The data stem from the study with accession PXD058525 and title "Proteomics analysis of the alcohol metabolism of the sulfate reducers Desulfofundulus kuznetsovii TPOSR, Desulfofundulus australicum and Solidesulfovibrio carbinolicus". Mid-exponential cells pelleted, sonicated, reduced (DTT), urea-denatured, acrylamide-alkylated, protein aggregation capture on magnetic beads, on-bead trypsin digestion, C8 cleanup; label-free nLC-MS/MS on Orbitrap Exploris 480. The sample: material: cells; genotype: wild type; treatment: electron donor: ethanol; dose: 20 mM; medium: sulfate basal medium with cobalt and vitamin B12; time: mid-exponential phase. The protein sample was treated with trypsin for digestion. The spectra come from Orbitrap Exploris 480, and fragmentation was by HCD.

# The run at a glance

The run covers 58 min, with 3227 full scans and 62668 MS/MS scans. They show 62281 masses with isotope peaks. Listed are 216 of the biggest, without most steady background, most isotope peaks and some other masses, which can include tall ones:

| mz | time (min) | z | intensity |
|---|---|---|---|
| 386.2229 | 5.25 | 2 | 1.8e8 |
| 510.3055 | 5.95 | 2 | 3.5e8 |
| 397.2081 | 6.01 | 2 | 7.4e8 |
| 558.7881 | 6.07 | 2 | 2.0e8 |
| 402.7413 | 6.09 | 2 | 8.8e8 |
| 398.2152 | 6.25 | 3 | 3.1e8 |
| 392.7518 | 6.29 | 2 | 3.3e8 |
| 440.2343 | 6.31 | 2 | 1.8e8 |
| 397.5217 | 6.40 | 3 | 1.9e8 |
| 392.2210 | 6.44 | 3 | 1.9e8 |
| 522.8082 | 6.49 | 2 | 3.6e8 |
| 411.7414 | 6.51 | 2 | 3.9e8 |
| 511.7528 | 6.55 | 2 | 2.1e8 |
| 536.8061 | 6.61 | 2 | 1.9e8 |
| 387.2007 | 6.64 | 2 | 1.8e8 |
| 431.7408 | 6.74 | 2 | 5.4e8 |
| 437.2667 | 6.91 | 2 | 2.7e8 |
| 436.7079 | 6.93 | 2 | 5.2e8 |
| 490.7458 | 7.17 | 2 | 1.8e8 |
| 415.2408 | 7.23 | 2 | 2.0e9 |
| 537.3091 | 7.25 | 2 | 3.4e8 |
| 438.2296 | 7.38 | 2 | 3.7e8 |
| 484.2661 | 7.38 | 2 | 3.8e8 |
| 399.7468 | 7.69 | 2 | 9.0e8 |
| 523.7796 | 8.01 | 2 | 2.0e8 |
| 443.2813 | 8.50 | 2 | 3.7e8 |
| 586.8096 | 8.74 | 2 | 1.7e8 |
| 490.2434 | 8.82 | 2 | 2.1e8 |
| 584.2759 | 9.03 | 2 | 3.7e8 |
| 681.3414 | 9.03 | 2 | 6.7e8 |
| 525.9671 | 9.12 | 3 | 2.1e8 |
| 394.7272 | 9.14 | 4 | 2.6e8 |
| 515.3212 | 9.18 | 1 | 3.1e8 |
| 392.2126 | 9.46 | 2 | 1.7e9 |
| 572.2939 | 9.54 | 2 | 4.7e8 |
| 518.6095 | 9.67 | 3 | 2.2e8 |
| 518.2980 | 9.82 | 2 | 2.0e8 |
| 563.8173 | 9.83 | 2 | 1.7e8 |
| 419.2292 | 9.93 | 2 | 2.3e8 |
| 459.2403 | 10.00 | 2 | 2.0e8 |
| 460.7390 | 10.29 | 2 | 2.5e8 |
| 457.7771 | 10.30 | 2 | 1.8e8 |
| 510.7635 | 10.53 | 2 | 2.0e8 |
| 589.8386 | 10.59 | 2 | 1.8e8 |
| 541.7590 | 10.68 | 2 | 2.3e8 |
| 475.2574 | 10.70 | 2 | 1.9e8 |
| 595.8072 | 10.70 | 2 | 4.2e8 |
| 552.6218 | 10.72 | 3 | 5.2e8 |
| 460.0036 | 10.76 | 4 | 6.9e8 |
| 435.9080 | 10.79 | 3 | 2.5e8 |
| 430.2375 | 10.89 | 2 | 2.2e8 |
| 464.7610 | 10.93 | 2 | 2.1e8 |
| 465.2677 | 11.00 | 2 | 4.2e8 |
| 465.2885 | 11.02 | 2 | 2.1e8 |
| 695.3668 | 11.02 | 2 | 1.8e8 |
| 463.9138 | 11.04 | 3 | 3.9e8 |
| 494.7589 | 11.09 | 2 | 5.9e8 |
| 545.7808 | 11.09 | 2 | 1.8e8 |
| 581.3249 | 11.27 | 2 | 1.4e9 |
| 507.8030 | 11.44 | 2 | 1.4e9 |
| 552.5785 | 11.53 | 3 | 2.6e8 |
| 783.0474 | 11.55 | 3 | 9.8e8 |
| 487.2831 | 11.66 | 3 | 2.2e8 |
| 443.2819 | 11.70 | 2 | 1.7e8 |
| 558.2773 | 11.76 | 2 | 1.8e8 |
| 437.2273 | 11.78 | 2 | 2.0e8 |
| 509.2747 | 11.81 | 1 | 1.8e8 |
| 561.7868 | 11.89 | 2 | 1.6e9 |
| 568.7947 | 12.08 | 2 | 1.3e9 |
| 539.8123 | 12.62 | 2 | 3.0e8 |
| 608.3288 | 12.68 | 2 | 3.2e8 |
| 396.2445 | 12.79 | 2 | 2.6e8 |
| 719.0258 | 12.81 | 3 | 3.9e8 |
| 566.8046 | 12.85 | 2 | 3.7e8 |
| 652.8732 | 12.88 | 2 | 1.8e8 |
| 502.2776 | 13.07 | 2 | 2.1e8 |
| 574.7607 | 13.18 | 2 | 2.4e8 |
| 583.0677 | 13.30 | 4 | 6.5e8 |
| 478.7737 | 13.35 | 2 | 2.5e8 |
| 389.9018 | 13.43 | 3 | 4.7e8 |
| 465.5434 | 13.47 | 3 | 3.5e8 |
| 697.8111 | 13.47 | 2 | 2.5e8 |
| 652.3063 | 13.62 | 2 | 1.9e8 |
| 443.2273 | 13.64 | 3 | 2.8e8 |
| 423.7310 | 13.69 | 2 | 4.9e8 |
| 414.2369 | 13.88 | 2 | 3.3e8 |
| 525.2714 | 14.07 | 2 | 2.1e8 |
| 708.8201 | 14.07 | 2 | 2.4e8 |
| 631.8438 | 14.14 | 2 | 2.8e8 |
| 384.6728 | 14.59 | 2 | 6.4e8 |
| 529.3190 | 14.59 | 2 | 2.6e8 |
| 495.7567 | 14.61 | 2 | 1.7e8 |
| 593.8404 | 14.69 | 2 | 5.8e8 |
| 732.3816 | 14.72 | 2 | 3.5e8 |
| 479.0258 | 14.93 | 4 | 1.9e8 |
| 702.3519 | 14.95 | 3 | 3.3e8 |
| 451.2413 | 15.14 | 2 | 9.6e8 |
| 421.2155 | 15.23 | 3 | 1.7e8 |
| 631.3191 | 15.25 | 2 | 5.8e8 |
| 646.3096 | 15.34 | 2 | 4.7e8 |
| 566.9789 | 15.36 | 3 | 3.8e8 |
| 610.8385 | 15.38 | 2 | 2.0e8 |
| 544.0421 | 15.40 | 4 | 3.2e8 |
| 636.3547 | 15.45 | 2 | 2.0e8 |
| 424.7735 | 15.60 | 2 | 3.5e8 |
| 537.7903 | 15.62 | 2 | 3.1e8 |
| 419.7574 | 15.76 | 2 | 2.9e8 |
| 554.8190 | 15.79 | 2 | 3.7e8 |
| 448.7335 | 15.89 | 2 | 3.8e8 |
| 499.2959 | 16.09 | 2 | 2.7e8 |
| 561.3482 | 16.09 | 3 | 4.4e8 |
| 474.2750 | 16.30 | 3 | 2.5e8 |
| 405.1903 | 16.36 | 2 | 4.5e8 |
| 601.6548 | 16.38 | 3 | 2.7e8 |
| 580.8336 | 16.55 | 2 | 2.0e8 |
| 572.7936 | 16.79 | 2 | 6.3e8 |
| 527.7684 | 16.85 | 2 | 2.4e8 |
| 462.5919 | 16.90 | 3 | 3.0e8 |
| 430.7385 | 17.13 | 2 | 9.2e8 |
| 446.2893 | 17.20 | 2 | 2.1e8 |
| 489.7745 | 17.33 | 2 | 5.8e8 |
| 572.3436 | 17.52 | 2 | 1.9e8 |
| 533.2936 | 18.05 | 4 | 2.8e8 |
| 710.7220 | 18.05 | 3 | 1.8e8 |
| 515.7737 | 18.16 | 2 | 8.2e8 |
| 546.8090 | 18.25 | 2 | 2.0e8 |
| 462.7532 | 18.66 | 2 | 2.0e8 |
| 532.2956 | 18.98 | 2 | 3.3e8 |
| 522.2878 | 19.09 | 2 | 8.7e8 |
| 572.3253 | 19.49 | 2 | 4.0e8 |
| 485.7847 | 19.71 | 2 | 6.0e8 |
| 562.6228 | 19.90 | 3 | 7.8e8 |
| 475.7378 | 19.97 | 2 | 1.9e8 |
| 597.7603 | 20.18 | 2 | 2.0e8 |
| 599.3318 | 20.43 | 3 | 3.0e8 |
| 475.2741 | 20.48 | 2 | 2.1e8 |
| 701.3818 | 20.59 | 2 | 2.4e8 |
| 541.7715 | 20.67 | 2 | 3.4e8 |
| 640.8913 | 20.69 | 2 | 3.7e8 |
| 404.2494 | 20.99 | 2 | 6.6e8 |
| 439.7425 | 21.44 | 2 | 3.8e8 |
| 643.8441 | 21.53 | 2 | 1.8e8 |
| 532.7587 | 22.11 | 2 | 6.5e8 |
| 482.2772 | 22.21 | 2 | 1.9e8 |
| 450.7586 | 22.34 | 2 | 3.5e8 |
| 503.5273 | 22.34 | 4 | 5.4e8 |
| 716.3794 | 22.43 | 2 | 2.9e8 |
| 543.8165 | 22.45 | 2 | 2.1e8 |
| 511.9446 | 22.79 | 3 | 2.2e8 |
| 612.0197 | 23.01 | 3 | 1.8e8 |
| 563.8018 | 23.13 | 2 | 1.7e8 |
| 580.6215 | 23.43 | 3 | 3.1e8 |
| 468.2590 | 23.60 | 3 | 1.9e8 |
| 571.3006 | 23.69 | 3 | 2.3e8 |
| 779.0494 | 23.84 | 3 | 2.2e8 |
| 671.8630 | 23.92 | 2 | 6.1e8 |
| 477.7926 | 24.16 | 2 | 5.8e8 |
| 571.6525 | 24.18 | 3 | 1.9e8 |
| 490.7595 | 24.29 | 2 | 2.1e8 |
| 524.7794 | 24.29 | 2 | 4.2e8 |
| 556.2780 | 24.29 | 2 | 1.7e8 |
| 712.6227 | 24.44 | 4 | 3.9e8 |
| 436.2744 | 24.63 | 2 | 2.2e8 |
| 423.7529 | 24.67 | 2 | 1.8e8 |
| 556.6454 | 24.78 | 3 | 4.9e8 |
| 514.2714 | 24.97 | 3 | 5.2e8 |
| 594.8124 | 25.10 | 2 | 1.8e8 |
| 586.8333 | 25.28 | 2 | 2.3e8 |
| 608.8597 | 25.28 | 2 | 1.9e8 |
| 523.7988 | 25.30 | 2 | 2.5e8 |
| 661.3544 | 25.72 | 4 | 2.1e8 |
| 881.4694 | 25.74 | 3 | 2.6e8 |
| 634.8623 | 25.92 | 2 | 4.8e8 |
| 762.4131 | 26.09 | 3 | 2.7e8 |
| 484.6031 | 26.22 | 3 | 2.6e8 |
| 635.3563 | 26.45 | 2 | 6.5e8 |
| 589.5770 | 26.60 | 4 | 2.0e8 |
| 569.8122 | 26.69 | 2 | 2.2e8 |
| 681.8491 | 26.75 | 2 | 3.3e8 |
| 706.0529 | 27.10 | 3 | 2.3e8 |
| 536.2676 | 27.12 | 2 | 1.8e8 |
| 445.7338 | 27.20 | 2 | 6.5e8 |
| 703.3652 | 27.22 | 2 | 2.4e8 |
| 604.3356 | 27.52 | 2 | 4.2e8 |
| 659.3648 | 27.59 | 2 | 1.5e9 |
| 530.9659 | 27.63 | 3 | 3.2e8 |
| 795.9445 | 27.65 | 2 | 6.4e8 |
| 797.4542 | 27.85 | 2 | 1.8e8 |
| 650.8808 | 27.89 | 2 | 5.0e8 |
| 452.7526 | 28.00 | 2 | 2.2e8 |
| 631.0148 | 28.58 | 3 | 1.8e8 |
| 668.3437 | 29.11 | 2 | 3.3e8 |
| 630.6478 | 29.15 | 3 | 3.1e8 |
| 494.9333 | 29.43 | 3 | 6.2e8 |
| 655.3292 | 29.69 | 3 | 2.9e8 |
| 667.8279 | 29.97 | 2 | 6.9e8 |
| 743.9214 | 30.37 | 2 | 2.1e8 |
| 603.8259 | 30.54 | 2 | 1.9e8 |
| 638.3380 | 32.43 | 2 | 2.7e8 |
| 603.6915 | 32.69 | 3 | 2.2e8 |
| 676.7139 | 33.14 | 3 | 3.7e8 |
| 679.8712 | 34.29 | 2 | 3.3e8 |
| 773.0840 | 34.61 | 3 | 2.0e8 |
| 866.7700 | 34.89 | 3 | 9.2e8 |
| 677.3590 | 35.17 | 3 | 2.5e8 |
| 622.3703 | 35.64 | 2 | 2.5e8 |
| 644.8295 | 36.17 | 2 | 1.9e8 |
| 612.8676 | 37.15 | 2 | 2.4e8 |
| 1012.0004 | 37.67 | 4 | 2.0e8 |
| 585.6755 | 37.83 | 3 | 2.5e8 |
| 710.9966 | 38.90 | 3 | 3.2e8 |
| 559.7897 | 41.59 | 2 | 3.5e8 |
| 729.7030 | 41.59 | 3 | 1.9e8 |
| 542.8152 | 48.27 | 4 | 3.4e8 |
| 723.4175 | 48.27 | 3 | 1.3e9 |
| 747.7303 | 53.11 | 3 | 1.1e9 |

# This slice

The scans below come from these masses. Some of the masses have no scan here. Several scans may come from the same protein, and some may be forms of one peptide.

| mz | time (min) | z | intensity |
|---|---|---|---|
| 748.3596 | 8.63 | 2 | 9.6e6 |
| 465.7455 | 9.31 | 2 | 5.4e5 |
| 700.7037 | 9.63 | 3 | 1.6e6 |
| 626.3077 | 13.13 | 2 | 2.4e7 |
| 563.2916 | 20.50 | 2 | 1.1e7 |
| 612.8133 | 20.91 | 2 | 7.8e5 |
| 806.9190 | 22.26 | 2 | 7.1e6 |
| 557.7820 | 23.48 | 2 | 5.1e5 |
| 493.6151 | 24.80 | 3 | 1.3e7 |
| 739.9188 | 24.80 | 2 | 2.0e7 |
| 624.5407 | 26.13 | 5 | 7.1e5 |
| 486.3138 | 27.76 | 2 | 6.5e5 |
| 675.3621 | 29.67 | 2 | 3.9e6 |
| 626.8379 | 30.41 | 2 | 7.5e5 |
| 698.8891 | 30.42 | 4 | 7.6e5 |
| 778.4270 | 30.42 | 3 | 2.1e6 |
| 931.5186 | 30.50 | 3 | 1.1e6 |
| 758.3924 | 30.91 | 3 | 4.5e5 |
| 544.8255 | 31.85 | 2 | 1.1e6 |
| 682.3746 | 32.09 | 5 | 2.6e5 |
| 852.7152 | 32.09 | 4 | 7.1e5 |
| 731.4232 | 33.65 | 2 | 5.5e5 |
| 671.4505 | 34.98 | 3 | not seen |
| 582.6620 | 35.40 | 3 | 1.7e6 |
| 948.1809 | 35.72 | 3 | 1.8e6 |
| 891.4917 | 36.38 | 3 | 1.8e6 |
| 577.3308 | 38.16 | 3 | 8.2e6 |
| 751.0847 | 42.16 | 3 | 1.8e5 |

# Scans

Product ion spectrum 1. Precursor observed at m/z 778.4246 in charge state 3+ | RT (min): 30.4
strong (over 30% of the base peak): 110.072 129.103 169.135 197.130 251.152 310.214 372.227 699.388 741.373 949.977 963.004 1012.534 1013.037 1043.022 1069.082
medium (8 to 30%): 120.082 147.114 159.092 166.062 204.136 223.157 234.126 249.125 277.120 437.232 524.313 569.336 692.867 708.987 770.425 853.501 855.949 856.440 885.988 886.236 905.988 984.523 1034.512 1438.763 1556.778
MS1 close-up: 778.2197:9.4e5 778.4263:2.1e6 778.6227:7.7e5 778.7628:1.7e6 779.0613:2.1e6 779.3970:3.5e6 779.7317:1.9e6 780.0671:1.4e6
Marked peaks:
mz,ion
372.227,y4
197.130,b2
169.135,a2
129.103,y1-H2O
1013.037,y19++ isotope
1069.082,y20++
310.214,b3
699.388,y7
963.004,y18++
1012.534,y19++
147.114,y1
204.136,y2
855.949,y16++
770.425,y8
524.313,b5
Best match: PVIVDVVVDREENVAPMVPAGK, 90%
Source protein: Acetolactate synthase (ilvB, A0A4P6HKF5, Solidesulfovibrio carbinolicus)

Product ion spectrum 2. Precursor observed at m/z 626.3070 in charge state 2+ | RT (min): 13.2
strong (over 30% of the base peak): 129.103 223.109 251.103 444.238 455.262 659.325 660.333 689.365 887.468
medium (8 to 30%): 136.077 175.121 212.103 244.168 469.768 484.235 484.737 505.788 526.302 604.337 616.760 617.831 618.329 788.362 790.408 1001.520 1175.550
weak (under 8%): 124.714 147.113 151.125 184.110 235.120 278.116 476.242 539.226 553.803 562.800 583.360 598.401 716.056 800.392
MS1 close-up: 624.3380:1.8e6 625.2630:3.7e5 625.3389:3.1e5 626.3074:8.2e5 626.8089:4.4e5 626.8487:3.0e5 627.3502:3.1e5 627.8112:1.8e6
Marked peaks:
mz,ion
887.468,y8
223.109,a2
129.103,y1-H2O
455.262,y4
444.238,y8++
689.365,y6
251.103,b2
790.408,y7
526.302,y5
244.168,y2
1001.520,y9
136.077,Y immonium
212.103,internal NP
147.113,y1
278.116,internal YN
184.110,internal NP-CO
Best match: SYNPTYAPNPK, 99%
Source protein: Acetolactate synthase (ilvB, A0A4P6HKF5, Solidesulfovibrio carbinolicus)

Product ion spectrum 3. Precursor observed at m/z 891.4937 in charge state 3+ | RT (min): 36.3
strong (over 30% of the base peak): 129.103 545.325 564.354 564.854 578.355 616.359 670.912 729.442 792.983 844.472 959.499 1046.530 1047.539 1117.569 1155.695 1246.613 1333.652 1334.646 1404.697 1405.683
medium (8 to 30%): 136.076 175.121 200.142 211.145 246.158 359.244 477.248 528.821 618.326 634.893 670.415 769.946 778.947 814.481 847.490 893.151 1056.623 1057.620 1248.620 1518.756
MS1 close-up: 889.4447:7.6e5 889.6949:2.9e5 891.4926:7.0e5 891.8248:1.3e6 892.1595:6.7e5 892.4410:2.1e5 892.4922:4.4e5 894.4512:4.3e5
Marked peaks:
mz,ion
1334.646,y12 isotope
1117.569,y10
1047.539,y9 isotope
1046.530,y9
1333.652,y12
1155.695,b12
578.355,b12++
959.499,y8
1404.697,y13
545.325,y4
616.359,y5
1246.613,y11
729.442,y6
844.472,y7
670.912,b14++ isotope
359.244,y3
211.145,internal PI
246.158,y2
634.893,b13++
670.415,b14++
1057.620,b11 isotope
136.076,Y immonium
1056.623,b11
769.946,b16-NH3++
200.142,b2
528.821,b11++
175.121,y1
Best match: AKKPIIYAGGGVIASEASDDLAWLAR, 98%
Source protein: Acetolactate synthase (ilvB, A0A4P6HKF5, Solidesulfovibrio carbinolicus)

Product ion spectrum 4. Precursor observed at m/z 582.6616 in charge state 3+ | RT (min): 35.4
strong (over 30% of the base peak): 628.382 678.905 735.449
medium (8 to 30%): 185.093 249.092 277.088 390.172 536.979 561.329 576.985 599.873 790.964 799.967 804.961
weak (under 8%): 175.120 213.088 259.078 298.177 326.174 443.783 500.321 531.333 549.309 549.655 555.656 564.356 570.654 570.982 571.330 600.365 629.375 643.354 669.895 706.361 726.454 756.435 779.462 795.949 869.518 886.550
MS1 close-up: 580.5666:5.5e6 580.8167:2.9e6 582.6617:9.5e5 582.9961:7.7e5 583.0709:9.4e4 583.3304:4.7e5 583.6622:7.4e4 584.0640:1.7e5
Marked peaks:
mz,ion
678.905,y12++
735.449,y13++
628.382,y11++
561.329,p-CH4SO+++
799.967,y14++
277.088,b2
249.092,a2
390.172,b3
790.964,y14-H2O++
576.985,p-NH3+++
599.873,y10++
326.174,b3-CH4SO
175.120,y1
756.435,y6-NH3
259.078,b2-H2O
869.518,y7-NH3
531.333,y4
669.895,y12-H2O++
443.783,y7++
564.356,y9++
726.454,y13-H2O++
213.088,b2-CH4SO
886.550,y7
500.321,y8++
643.354,y5-NH3
Best match: M[Oxidation]ELTGAQILLESLRR, 99%
Source protein: Acetolactate synthase (ilvB, A0A4P6HKF5, Solidesulfovibrio carbinolicus)

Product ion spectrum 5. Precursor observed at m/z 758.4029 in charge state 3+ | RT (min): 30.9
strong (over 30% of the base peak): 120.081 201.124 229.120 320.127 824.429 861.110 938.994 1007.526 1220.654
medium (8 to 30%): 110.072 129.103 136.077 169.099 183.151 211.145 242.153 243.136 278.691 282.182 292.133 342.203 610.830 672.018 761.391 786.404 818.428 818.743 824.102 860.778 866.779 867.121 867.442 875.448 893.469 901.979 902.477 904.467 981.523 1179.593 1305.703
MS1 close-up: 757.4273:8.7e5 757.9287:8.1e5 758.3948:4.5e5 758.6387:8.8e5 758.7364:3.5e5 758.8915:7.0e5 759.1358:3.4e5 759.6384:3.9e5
Marked peaks:
mz,ion
229.120,b2
1220.654,y11
201.124,a2
282.182,internal PAL
867.442,y7-NH3
342.203,b3
981.523,y8
610.830,y11++
902.477,y17++ isotope
129.103,y1-H2O
110.072,H immonium
901.979,y17++
761.391,y14++
893.469,y17-NH3++
Best match: DILEPALATEPAAPHEAWITK, 90%
Source protein: Acetolactate synthase (ilvB, A0A4P6HKF5, Solidesulfovibrio carbinolicus)

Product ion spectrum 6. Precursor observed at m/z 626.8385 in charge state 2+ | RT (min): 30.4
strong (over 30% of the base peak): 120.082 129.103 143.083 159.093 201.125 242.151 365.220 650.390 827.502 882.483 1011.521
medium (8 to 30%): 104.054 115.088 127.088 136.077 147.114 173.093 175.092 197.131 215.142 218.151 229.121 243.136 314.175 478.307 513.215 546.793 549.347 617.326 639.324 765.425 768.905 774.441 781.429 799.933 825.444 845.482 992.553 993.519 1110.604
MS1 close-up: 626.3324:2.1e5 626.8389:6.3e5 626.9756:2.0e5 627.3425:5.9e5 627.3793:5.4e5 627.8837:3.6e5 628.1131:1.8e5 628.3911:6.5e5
Marked peaks:
mz,ion
882.483,y8
1011.521,y9
129.103,y1-H2O
143.083,b2
365.220,y3
201.125,y2-NH3
650.390,y6
242.151,b3
120.082,F immonium
229.121,internal VE
993.519,y9-H2O
781.429,y7
115.088,a2
478.307,y4
147.114,y1
104.054,M immonium
549.347,y5
1110.604,y10
218.151,y2
173.093,internal TA
546.793,y10-H2O++
Best match: AAVETMTAIFAK, 99%
Source protein: 3-ketoacyl-ACP reductase (C3Y92_10975, A0A4P6HKP1, Solidesulfovibrio carbinolicus)

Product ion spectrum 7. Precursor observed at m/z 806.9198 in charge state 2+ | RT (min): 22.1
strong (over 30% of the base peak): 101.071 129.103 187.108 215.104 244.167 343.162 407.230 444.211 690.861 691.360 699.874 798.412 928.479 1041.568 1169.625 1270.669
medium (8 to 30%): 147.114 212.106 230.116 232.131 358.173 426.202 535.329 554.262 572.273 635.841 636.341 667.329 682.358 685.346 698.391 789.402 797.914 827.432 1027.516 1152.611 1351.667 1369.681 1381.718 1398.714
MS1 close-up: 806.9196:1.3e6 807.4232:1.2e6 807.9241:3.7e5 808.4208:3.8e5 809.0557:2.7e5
Marked peaks:
mz,ion
244.167,y2
187.108,a2
1270.669,y10
928.479,y7
343.162,b3
1041.568,y8
691.360,y11-NH3++
101.071,Q immonium
407.230,y3
1169.625,y9
215.104,b2
129.103,y1-H2O
699.874,y11++
798.412,p-NH3++
690.861,y11-H2O++
444.211,b4
685.346,b6
230.116,internal QT
698.391,y5
1369.681,b11
827.432,y6
426.202,b4-H2O
535.329,y4
1152.611,y9-NH3
147.114,y1
636.341,y10++ isotope
797.914,p-H2O++
1381.718,y11-NH3
554.262,b5-H2O
212.106,internal QT-H2O
572.273,b5
635.841,y10++
1351.667,b11-H2O
1398.714,y11
358.173,internal QTQ
Best match: DVQTQLTEYKYPK, 99%
Source protein: Acetolactate synthase (ilvB, A0A4P6HKF5, Solidesulfovibrio carbinolicus)

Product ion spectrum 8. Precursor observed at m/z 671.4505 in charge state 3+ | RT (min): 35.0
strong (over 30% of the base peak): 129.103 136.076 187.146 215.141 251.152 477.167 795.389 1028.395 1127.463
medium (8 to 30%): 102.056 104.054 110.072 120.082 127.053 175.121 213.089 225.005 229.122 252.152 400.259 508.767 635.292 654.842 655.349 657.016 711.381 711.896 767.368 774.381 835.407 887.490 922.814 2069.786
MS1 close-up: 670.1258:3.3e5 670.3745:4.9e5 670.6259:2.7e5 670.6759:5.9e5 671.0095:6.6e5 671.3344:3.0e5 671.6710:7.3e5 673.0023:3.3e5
Marked peaks: nothing assigned
Best match: not identified

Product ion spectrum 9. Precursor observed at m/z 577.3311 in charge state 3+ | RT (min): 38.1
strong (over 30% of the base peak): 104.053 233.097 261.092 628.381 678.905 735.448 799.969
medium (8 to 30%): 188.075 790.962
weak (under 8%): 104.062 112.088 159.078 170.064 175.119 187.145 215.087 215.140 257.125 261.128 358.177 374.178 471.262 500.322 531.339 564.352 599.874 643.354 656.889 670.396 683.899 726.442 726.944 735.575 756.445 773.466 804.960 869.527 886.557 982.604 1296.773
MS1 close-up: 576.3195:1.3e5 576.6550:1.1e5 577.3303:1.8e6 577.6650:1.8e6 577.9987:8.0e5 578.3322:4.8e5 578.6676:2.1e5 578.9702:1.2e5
Against scan 4, this peptide measures about 15.99 Da lighter. The peaks in common include that scan's y7, y8++, y9++, y10++, y11++, y12++, y13++ and y14++. Shifted by that mass: that scan's b2 to 261.092, b3 to 374.178.
Marked peaks:
mz,ion
735.448,y13++
678.905,y12++
628.381,y11++
799.969,y14++
261.092,b2
233.097,a2
104.053,M immonium
790.962,y14-H2O++
175.119,y1
599.874,y10++
564.352,y9++
726.944,y13-H2O++ isotope
726.442,y13-H2O++
869.527,y7-NH3
374.178,b3
756.445,y6-NH3
215.140,internal LT
886.557,y7
643.354,y5-NH3
531.339,y4
982.604,y8-NH3
500.322,y8++
187.145,internal LT-CO
670.396,y12-NH3++
773.466,y6
159.078,internal TG
112.088,R-NH3 immonium
257.125,internal GAQ
Best match: MELTGAQILLESLRR, 99%
Source protein: Acetolactate synthase (ilvB, A0A4P6HKF5, Solidesulfovibrio carbinolicus)

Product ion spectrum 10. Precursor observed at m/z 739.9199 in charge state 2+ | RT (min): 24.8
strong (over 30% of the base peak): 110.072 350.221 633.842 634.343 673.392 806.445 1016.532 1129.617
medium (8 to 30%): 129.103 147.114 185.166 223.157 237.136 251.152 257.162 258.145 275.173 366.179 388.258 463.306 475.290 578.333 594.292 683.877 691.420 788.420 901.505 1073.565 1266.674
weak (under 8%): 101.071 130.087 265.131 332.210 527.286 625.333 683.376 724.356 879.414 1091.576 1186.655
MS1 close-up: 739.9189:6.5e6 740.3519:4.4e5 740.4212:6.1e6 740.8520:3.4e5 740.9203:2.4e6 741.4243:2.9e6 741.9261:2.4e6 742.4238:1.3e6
Marked peaks:
mz,ion
350.221,b3
634.343,y11++ isotope
633.842,y11++
673.392,y6
1016.532,y9
110.072,H immonium
1129.617,y10
806.445,b7
251.152,internal HI
223.157,internal HI-CO
258.145,y2-NH3
578.333,b5
275.173,y2
788.420,y7
463.306,b4
185.166,a2
147.114,y1
901.505,y8
129.103,y1-H2O
1266.674,y11
257.162,y2-H2O
366.179,internal HID
683.877,y12++ isotope
1073.565,b10-H2O
691.420,b6
237.136,internal VH
475.290,y4
388.258,y3
683.376,y12++
130.087,y1-NH3
332.210,b3-H2O
625.333,y11-NH3++
101.071,Q immonium
527.286,internal PTSIQ
1186.655,b11-H2O
1091.576,b10
Best match: IVHIDIDPTSIQK, 99%
Source protein: Acetolactate synthase (ilvB, A0A4P6HKF5, Solidesulfovibrio carbinolicus)

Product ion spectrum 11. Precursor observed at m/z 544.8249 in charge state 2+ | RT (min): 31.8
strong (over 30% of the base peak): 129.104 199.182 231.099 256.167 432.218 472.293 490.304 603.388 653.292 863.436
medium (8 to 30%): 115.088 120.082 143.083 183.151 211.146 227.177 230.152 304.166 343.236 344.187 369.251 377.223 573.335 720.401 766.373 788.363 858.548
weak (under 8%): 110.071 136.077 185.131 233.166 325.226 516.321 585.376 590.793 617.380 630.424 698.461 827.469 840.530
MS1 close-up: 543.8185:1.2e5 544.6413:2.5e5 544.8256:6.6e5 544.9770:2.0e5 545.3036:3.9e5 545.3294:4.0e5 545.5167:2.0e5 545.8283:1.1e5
Marked peaks:
mz,ion
231.099,y2
490.304,internal LFTK
256.167,b3
858.548,b8
720.401,y6
120.082,F immonium
143.083,b2
115.088,a2
377.223,internal FTK
343.236,internal TKI
344.187,y3
369.251,b4
573.335,y5
325.226,internal TKI-H2O
840.530,b8-H2O
617.380,b6
516.321,b5
Best match: AALLFTKIPD, 99%
Source protein: Methyltransferase domain-containing protein (C3Y92_03045, A0A4P6HQ38, Solidesulfovibrio carbinolicus)

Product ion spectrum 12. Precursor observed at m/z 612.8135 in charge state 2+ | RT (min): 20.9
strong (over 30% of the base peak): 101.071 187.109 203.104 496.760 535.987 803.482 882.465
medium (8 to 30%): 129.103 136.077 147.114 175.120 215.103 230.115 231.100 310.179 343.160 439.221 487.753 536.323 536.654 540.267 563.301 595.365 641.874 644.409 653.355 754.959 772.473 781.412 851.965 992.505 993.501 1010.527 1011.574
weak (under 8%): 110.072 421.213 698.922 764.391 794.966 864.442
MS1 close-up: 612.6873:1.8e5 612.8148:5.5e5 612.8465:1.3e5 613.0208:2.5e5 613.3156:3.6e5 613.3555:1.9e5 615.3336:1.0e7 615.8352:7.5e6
Compared with scan 7, this peptide measures about 388.21 Da lighter. Shared peaks include that scan's b2, b3 and y1. Shifted by that mass: that scan's y5 to 310.179 (y2 here), y6 to 439.221 (y3 here), y7 to 540.267 (y4 here), y8 to 653.355 (y5 here), y9 to 781.412 (y6 here).
Marked peaks:
mz,ion
187.109,a2
882.465,y7
203.104,internal TE-CO
496.760,y8-H2O++
101.071,Q immonium
540.267,y4
215.103,b2
1010.527,y8
310.179,y2
231.100,internal TE
129.103,y1-H2O
993.501,y8-NH3
653.355,y5
439.221,y3
147.114,y1
781.412,y6
230.115,internal QT
343.160,b3
136.077,Y immonium
992.505,y8-H2O
864.442,y7-H2O
421.213,y3-H2O
764.391,y6-NH3
Best match: DVQTQLTEYK, 99%
Source protein: Acetolactate synthase (ilvB, A0A4P6HKF5, Solidesulfovibrio carbinolicus)

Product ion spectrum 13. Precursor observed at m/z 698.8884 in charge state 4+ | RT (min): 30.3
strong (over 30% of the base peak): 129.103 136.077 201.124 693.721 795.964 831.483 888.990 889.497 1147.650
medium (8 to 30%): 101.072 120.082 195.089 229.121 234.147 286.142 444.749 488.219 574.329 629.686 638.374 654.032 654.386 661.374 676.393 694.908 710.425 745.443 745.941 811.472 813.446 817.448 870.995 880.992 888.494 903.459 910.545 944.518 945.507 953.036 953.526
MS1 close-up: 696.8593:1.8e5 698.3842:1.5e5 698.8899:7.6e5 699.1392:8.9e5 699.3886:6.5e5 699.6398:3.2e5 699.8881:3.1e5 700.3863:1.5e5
Marked peaks:
mz,ion
129.103,y1-H2O
795.964,y14++
1147.650,y10
889.497,y16++ isotope
888.990,y16++
136.077,Y immonium
831.483,y15++
201.124,a2
638.374,y11++
745.941,y13++ isotope
817.448,b7
229.121,b2
888.494,b8
101.072,Q immonium
953.036,y17++
574.329,y10++
694.908,y12++
944.518,y17-NH3++
234.147,y2
676.393,y6
745.443,y13++
120.082,F immonium
654.386,b6
444.749,b8++
Best match: VEKPLSYAQDATTIKPQFVVETISK, 99%
Source protein: Acetolactate synthase (ilvB, A0A4P6HKF5, Solidesulfovibrio carbinolicus)
Likely interfering peptide: ADVAMVTPDLPLR (2+), giving b3 286.142, b5 488.219, y6 710.425, y7 811.472, y8 910.545

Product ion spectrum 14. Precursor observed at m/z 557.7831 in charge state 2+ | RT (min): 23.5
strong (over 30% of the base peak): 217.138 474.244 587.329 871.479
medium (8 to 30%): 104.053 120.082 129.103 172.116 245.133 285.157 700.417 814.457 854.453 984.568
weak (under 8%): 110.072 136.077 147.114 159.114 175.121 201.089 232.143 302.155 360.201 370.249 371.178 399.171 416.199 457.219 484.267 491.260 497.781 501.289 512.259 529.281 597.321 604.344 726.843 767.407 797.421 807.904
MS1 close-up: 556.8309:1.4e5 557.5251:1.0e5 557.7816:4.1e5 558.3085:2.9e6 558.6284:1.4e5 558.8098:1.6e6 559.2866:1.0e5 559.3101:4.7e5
Marked peaks:
mz,ion
587.329,y6-NH3
120.082,F immonium
604.344,y6
491.260,y5
136.077,Y immonium
767.407,y7
232.143,y2
175.121,y1
484.267,y9-H2O++
201.089,b2
Best match: EAFYLASTGR, 80%; else something else, 20%
Source protein: Acetolactate synthase (ilvB, A0A4P6HKF5, Solidesulfovibrio carbinolicus), if the peptide is right

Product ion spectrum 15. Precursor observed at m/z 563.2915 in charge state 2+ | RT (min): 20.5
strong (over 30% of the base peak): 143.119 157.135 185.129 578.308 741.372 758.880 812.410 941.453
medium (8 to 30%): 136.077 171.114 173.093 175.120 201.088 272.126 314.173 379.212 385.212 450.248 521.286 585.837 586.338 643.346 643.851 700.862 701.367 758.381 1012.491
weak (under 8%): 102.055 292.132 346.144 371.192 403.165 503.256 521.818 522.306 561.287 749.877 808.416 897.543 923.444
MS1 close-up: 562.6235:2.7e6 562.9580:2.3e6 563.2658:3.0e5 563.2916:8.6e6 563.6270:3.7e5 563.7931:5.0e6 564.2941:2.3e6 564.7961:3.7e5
Marked peaks:
mz,ion
578.308,y6
741.372,y7
941.453,y9
812.410,y8
185.129,b2
157.135,a2
1012.491,y10
314.173,b3
201.088,internal AE
450.248,y4
521.286,y5
136.077,Y immonium
272.126,internal AEA
385.212,b4
379.212,y3
175.120,y1
173.093,internal AE-CO
923.444,y9-H2O
102.055,E immonium
371.192,y7++
292.132,internal AYG
561.287,y6-NH3
Best match: LAEAYGAAGFR, 99%
Source protein: Acetolactate synthase (ilvB, A0A4P6HKF5, Solidesulfovibrio carbinolicus)

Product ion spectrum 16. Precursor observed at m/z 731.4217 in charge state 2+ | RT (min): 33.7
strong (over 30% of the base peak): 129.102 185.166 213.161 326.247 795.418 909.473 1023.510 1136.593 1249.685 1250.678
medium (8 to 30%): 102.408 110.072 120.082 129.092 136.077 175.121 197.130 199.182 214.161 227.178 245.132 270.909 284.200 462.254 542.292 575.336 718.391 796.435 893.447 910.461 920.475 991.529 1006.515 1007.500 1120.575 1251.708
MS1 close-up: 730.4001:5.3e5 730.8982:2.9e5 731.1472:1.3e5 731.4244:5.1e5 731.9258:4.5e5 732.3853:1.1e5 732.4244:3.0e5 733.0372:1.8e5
Marked peaks:
mz,ion
213.161,b2
185.166,a2
1023.510,y9
1136.593,y10
909.473,y8
795.418,y7
1250.678,y11 isotope
326.247,b3
1249.685,y11
136.077,Y immonium
175.121,y1
462.254,y4
575.336,y5
199.182,internal IL-CO
227.178,internal IL
Best match: IVILNNGYLGMVR, 99%
Source protein: Acetolactate synthase (ilvB, A0A4P6HKF5, Solidesulfovibrio carbinolicus)

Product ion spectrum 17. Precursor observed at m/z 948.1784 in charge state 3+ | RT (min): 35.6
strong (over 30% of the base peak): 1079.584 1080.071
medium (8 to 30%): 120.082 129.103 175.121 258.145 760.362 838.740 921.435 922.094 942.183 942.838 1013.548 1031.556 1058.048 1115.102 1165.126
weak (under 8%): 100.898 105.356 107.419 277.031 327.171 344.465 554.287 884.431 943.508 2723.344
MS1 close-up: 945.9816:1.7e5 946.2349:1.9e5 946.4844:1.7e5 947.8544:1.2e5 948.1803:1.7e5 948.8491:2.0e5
Marked peaks:
mz,ion
1079.584,y20++
1115.102,y21++
942.183,p-H2O+++
258.145,b3
175.121,y1
120.082,F immonium
760.362,y6
Best match: GISVSAVAPGPVGTELFLTGKTPEMVER, 60%; else something else, 40%
Source protein: 3-ketoacyl-ACP reductase (C3Y92_10975, A0A4P6HKP1, Solidesulfovibrio carbinolicus), if the peptide is right

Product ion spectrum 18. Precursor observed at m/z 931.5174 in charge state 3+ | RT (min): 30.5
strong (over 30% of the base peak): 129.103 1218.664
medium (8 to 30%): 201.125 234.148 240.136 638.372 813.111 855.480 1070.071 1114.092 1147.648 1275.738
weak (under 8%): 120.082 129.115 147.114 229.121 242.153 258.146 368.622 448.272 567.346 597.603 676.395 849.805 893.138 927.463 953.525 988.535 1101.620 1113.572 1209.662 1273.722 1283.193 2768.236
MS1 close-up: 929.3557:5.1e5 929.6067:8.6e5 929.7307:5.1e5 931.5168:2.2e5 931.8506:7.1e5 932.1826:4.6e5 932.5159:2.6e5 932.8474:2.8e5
The same neutral mass as scan 13, in a different charge state and at about the same time. The peaks in common include scan 13's b2, y2, y6, y10 and y11++.
Marked peaks:
mz,ion
129.103,y1-H2O
1218.664,y22++
1147.648,y10
855.480,y23+++
240.136,internal EK-H2O
234.148,y2
1275.738,y11
1070.071,y19++
638.372,y11++
201.125,a2
147.114,y1
229.121,b2
1113.572,y20++
1209.662,y22-H2O++
988.535,y18++
258.146,internal EK
1273.722,y23-H2O++
120.082,F immonium
448.272,y4
676.395,y6
567.346,b5
Best match: VEKPLSYAQDATTIKPQFVVETISK, 90%
Source protein: Acetolactate synthase (ilvB, A0A4P6HKF5, Solidesulfovibrio carbinolicus)

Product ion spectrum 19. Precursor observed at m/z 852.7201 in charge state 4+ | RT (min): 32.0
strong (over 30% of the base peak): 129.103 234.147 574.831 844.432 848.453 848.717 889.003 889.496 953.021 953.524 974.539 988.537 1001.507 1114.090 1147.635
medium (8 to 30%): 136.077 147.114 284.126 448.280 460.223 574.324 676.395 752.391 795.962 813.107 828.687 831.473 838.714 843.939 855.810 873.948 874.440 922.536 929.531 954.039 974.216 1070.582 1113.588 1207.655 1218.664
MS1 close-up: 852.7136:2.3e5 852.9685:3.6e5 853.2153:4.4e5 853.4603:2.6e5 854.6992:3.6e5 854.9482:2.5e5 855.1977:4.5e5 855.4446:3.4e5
Against scan 18, the neutral mass is about 615.32 Da heavier. The peaks in common include that scan's y1, y2, y4, y6, y10, y18++, y20++ and y22++. Shifted by that mass: that scan's b2 to 844.432 (b7 here).
Marked peaks:
mz,ion
129.103,y1-H2O
1147.635,y10
988.537,y18++
844.432,b7
1114.090,y20++ isotope
953.524,y17++ isotope
889.003,y16++
848.453,p-NH3++++
1001.507,b18-H2O++
234.147,y2
953.021,y17++
574.831,y10++ isotope
831.473,y15++
1113.588,y20++
574.324,y10++
922.536,y8
752.391,b13++
147.114,y1
1218.664,y22++
974.216,y26+++
795.962,y14++
448.280,y4
873.948,b15++
284.126,b3-H2O
676.395,y6
136.077,Y immonium
Best match: VSDWKVEKPLSYAQDATTIKPQFVVETISK, 90%
Source protein: Acetolactate synthase (ilvB, A0A4P6HKF5, Solidesulfovibrio carbinolicus)

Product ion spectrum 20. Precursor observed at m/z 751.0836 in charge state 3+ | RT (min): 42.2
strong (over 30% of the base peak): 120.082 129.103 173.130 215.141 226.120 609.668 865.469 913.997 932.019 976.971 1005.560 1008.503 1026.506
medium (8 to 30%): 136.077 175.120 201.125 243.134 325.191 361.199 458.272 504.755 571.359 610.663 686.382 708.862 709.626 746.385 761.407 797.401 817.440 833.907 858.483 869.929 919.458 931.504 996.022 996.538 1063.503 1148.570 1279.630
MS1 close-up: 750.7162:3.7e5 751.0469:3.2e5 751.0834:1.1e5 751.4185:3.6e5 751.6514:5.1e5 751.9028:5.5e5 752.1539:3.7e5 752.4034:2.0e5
Marked peaks:
mz,ion
215.141,a2
120.082,F immonium
136.077,Y immonium
931.504,y16++
458.272,y4
571.359,y5
996.538,y17-NH3++
175.120,y1
686.382,y6
243.134,b2
Best match: EIFFTLRPVYALDDLPVSR, 90%
Source protein: Methyltransferase domain-containing protein (C3Y92_03045, A0A4P6HQ38, Solidesulfovibrio carbinolicus)

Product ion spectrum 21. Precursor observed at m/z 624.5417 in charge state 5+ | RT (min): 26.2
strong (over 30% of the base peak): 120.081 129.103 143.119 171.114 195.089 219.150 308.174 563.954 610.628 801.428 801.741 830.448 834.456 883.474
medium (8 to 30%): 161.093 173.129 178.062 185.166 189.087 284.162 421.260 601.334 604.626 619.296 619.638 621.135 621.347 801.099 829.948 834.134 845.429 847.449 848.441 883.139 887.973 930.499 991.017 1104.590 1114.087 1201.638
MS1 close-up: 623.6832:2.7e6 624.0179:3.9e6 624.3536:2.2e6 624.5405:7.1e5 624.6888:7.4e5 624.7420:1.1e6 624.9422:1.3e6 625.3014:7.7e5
Marked peaks: nothing assigned
Best match: unidentified

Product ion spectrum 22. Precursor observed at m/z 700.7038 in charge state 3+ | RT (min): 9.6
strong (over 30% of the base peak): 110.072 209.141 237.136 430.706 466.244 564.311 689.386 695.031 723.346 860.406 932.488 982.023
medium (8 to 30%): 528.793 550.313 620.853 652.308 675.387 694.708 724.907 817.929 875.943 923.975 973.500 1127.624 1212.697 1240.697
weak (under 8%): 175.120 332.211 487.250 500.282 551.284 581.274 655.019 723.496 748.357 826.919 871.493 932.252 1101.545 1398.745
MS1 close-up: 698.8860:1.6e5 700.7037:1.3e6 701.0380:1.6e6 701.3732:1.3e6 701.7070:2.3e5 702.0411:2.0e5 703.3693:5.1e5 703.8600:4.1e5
Marked peaks:
mz,ion
932.488,y17++
110.072,H immonium
723.346,y7
209.141,a2
430.706,y8++
466.244,y4
564.311,b10++
982.023,y18++
860.406,y8
237.136,b2
695.031,p-NH3+++
689.386,b12++
620.853,b11++
652.308,y6
1240.697,b11
724.907,b13++
817.929,b15++
528.793,b9++
875.943,y16++
694.708,p-H2O+++
973.500,y9
1127.624,b10
1212.697,a11
923.975,y17-NH3++
581.274,y5
175.120,y1
332.211,b3-H2O
655.019,y18+++
500.282,b8++
487.250,y9++
551.284,y11++
871.493,b7
1101.545,y11
748.357,y14++
Best match: HVLVRHEQGAIHAADGYAR, 99%
Source protein: Acetolactate synthase (ilvB, A0A4P6HKF5, Solidesulfovibrio carbinolicus)

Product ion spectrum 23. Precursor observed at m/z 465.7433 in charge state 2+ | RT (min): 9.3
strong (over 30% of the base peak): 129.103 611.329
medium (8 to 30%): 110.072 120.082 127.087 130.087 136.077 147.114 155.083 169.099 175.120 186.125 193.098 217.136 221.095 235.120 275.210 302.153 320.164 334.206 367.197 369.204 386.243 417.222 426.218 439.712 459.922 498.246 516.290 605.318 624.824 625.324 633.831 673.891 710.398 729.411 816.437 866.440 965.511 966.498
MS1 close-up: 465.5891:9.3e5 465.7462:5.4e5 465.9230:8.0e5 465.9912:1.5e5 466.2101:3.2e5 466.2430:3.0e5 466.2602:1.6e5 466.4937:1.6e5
Marked peaks:
mz,ion
611.329,y5
110.072,H immonium
710.398,y6
498.246,y4
193.098,a2
136.077,Y immonium
175.120,y1
221.095,b2
369.204,y3
320.164,b3
302.153,b3-H2O
Best match: GYVLEHGR, 90%
Source protein: Branched-chain amino acid ABC transporter ATP-binding protein (livF, A0A4P6HKN3, Solidesulfovibrio carbinolicus)

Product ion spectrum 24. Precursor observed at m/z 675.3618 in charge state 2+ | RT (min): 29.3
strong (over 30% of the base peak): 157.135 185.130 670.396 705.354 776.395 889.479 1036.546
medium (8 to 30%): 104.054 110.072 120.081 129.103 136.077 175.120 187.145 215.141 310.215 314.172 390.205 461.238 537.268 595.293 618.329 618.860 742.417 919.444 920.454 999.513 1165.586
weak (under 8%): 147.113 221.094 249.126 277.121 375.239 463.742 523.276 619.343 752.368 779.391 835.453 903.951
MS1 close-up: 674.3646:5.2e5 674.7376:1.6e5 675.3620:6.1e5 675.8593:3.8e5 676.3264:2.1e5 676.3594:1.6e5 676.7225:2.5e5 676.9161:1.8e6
Marked peaks:
mz,ion
776.395,y7
705.354,y6
889.479,y8
185.130,b2
1036.546,y9
157.135,a2
120.081,F immonium
314.172,b3
1165.586,y10
461.238,b4
390.205,internal LEF
175.120,y1
618.329,y5
277.121,internal EF
249.126,internal EF-CO
375.239,y3
Best match: ALEFLASNESLR, 99%
Source protein: HD family phosphohydrolase (C3Y92_01035, A0A4P6HHD7, Solidesulfovibrio carbinolicus)

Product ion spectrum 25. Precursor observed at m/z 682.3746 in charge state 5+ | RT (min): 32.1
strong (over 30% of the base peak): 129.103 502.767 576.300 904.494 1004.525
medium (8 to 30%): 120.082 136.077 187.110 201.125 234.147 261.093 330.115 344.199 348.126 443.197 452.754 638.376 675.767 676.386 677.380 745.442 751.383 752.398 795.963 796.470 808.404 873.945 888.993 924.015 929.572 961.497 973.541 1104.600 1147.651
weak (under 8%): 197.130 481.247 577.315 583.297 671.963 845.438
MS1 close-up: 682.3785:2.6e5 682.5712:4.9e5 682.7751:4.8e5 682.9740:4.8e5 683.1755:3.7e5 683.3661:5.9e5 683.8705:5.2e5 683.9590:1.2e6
The same neutral mass as scan 19, at another charge and at about the same time. The peaks in common include that scan's b13++, b15++, y2, y6, y10, y14++ and y16++.
Marked peaks:
mz,ion
129.103,y1-H2O
120.082,F immonium
796.470,y14++ isotope
676.386,y6
795.963,y14++
1147.651,y10
873.945,b15++
745.442,y13++
638.376,y11++
136.077,Y immonium
452.754,y8-H2O++
234.147,y2
752.398,b13++
187.110,b2
888.993,y16++
1104.600,y20-H2O++
577.315,y5
Best match: VSDWKVEKPLSYAQDATTIKPQFVVETISK, 90%
Source protein: Acetolactate synthase (ilvB, A0A4P6HKF5, Solidesulfovibrio carbinolicus)

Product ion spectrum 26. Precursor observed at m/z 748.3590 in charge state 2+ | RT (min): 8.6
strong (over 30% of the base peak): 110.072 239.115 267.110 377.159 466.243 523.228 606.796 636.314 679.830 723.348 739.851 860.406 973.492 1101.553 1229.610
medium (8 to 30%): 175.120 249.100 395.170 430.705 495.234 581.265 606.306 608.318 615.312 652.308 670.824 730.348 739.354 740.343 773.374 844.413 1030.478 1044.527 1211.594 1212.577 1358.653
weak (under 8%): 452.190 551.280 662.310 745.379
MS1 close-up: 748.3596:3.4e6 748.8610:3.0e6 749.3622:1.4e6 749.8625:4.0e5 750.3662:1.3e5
Against scan 22, this peptide measures about 604.39 Da lighter. The peaks in common include scan 22's y5, y6, y7, y8, y8++, y9, y11 and y11++. Shifted by that mass, divided by the ion's charge: scan 22's b7 to 267.110 (b2 here), b10 to 523.228 (b5 here), b11 to 636.314 (b6 here), y18++ to 679.830 (y13++ here).
Marked peaks:
mz,ion
1229.610,y12
267.110,b2
860.406,y8
466.243,y4
110.072,H immonium
1101.553,y11
723.348,y7
679.830,y13++
636.314,b6
523.228,b5
973.492,y9
377.159,b3-H2O
606.796,y12-NH3++
239.115,a2
739.851,p-NH3++
1358.653,y13
1030.478,b10
652.308,y6
1212.577,y12-NH3
249.100,b2-H2O
670.824,y13-H2O++
739.354,p-H2O++
773.374,b7
1044.527,y10
175.120,y1
395.170,b3
430.705,y8++
608.318,a6
615.312,y12++
606.306,y12-H2O++
844.413,b8
581.265,y5
495.234,a5
1211.594,y12-H2O
551.280,y11++
452.190,b4
745.379,a7
Best match: HEQGAIHAADGYAR, 99%
Source protein: Acetolactate synthase (ilvB, A0A4P6HKF5, Solidesulfovibrio carbinolicus)

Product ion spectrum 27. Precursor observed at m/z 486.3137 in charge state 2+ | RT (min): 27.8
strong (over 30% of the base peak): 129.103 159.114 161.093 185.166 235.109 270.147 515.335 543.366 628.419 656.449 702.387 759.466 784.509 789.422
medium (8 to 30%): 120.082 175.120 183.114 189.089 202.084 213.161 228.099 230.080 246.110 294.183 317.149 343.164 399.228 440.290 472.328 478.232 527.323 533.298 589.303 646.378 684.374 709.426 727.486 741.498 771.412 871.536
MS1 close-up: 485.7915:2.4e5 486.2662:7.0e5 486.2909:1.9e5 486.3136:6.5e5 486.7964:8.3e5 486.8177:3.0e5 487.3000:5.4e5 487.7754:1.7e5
Marked peaks:
mz,ion
129.103,y1-H2O
185.166,a2
759.466,y7
533.298,y5
646.378,y6
213.161,b2
Best match: LVLILSDAK, 60%; else something else, 40%
Source protein: HD family phosphohydrolase (C3Y92_01035, A0A4P6HHD7, Solidesulfovibrio carbinolicus), if the peptide is right
Likely interfering peptide: TSGAIAALLR (2+), giving y1 175.120, b2 189.089, b3 246.110, y4 472.328, y6 656.449, y7 727.486, y8 784.509, y9 871.536

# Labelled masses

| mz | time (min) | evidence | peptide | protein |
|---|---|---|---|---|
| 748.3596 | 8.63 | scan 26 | HEQGAIHAADGYAR | ilvB |
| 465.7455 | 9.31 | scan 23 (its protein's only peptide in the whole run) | GYVLEHGR | livF (rests on one peptide) |
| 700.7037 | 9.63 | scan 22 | HVLVRHEQGAIHAADGYAR | ilvB |
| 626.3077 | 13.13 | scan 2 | SYNPTYAPNPK | ilvB |
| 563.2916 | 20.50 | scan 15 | LAEAYGAAGFR | ilvB |
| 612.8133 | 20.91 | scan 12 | DVQTQLTEYK | ilvB |
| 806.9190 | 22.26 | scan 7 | DVQTQLTEYKYPK | ilvB |
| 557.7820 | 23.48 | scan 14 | EAFYLASTGR (uncertain) | ilvB, if the peptide is right |
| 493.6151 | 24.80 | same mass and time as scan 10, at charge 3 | IVHIDIDPTSIQK | ilvB |
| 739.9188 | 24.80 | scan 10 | IVHIDIDPTSIQK | ilvB |
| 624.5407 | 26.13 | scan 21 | unassigned | - |
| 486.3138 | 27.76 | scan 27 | LVLILSDAK (uncertain) | HD family phosphohydrolase (A0A4P6HHD7), if the peptide is right |
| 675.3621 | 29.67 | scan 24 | ALEFLASNESLR | HD family phosphohydrolase (A0A4P6HHD7) |
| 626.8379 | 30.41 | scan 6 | AAVETMTAIFAK | 3-ketoacyl-ACP reductase (A0A4P6HKP1) |
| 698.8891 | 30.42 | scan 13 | VEKPLSYAQDATTIKPQFVVETISK | ilvB |
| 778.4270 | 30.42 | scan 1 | PVIVDVVVDREENVAPMVPAGK | ilvB |
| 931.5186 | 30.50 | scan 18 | VEKPLSYAQDATTIKPQFVVETISK | ilvB |
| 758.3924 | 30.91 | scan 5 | DILEPALATEPAAPHEAWITK | ilvB |
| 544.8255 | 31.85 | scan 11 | AALLFTKIPD | Methyltransferase domain-containing protein (A0A4P6HQ38) |
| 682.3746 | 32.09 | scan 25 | VSDWKVEKPLSYAQDATTIKPQFVVETISK | ilvB |
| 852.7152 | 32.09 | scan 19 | VSDWKVEKPLSYAQDATTIKPQFVVETISK | ilvB |
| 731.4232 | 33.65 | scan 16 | IVILNNGYLGMVR | ilvB |
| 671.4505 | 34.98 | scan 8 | unassigned | - |
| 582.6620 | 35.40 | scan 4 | M[Oxidation]ELTGAQILLESLRR | ilvB |
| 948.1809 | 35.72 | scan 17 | GISVSAVAPGPVGTELFLTGKTPEMVER (uncertain) | 3-ketoacyl-ACP reductase (A0A4P6HKP1), if the peptide is right |
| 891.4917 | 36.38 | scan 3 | AKKPIIYAGGGVIASEASDDLAWLAR | ilvB |
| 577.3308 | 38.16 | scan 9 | MELTGAQILLESLRR | ilvB |
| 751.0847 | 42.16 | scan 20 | EIFFTLRPVYALDDLPVSR | Methyltransferase domain-containing protein (A0A4P6HQ38) |

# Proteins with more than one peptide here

- Scans 1, 2, 3, 4, 5, 7, 9, 10, 12, 13, 15, 16, 18, 19, 22, 25 and 26: 14 peptides of Acetolactate synthase (ilvB, A0A4P6HKF5, Solidesulfovibrio carbinolicus). These scans cover residues 1-15, 43-61, 162-174, 180-190, 202-227, 296-308, 329-379, 466-478, 503-513 and 533-554 of its 562 residues. Scan 14 may belong here too.
- Scans 11 and 20: 2 peptides of Methyltransferase domain-containing protein (C3Y92_03045, A0A4P6HQ38, Solidesulfovibrio carbinolicus). These scans cover residues 159-177 and 228-237 of its 237 residues.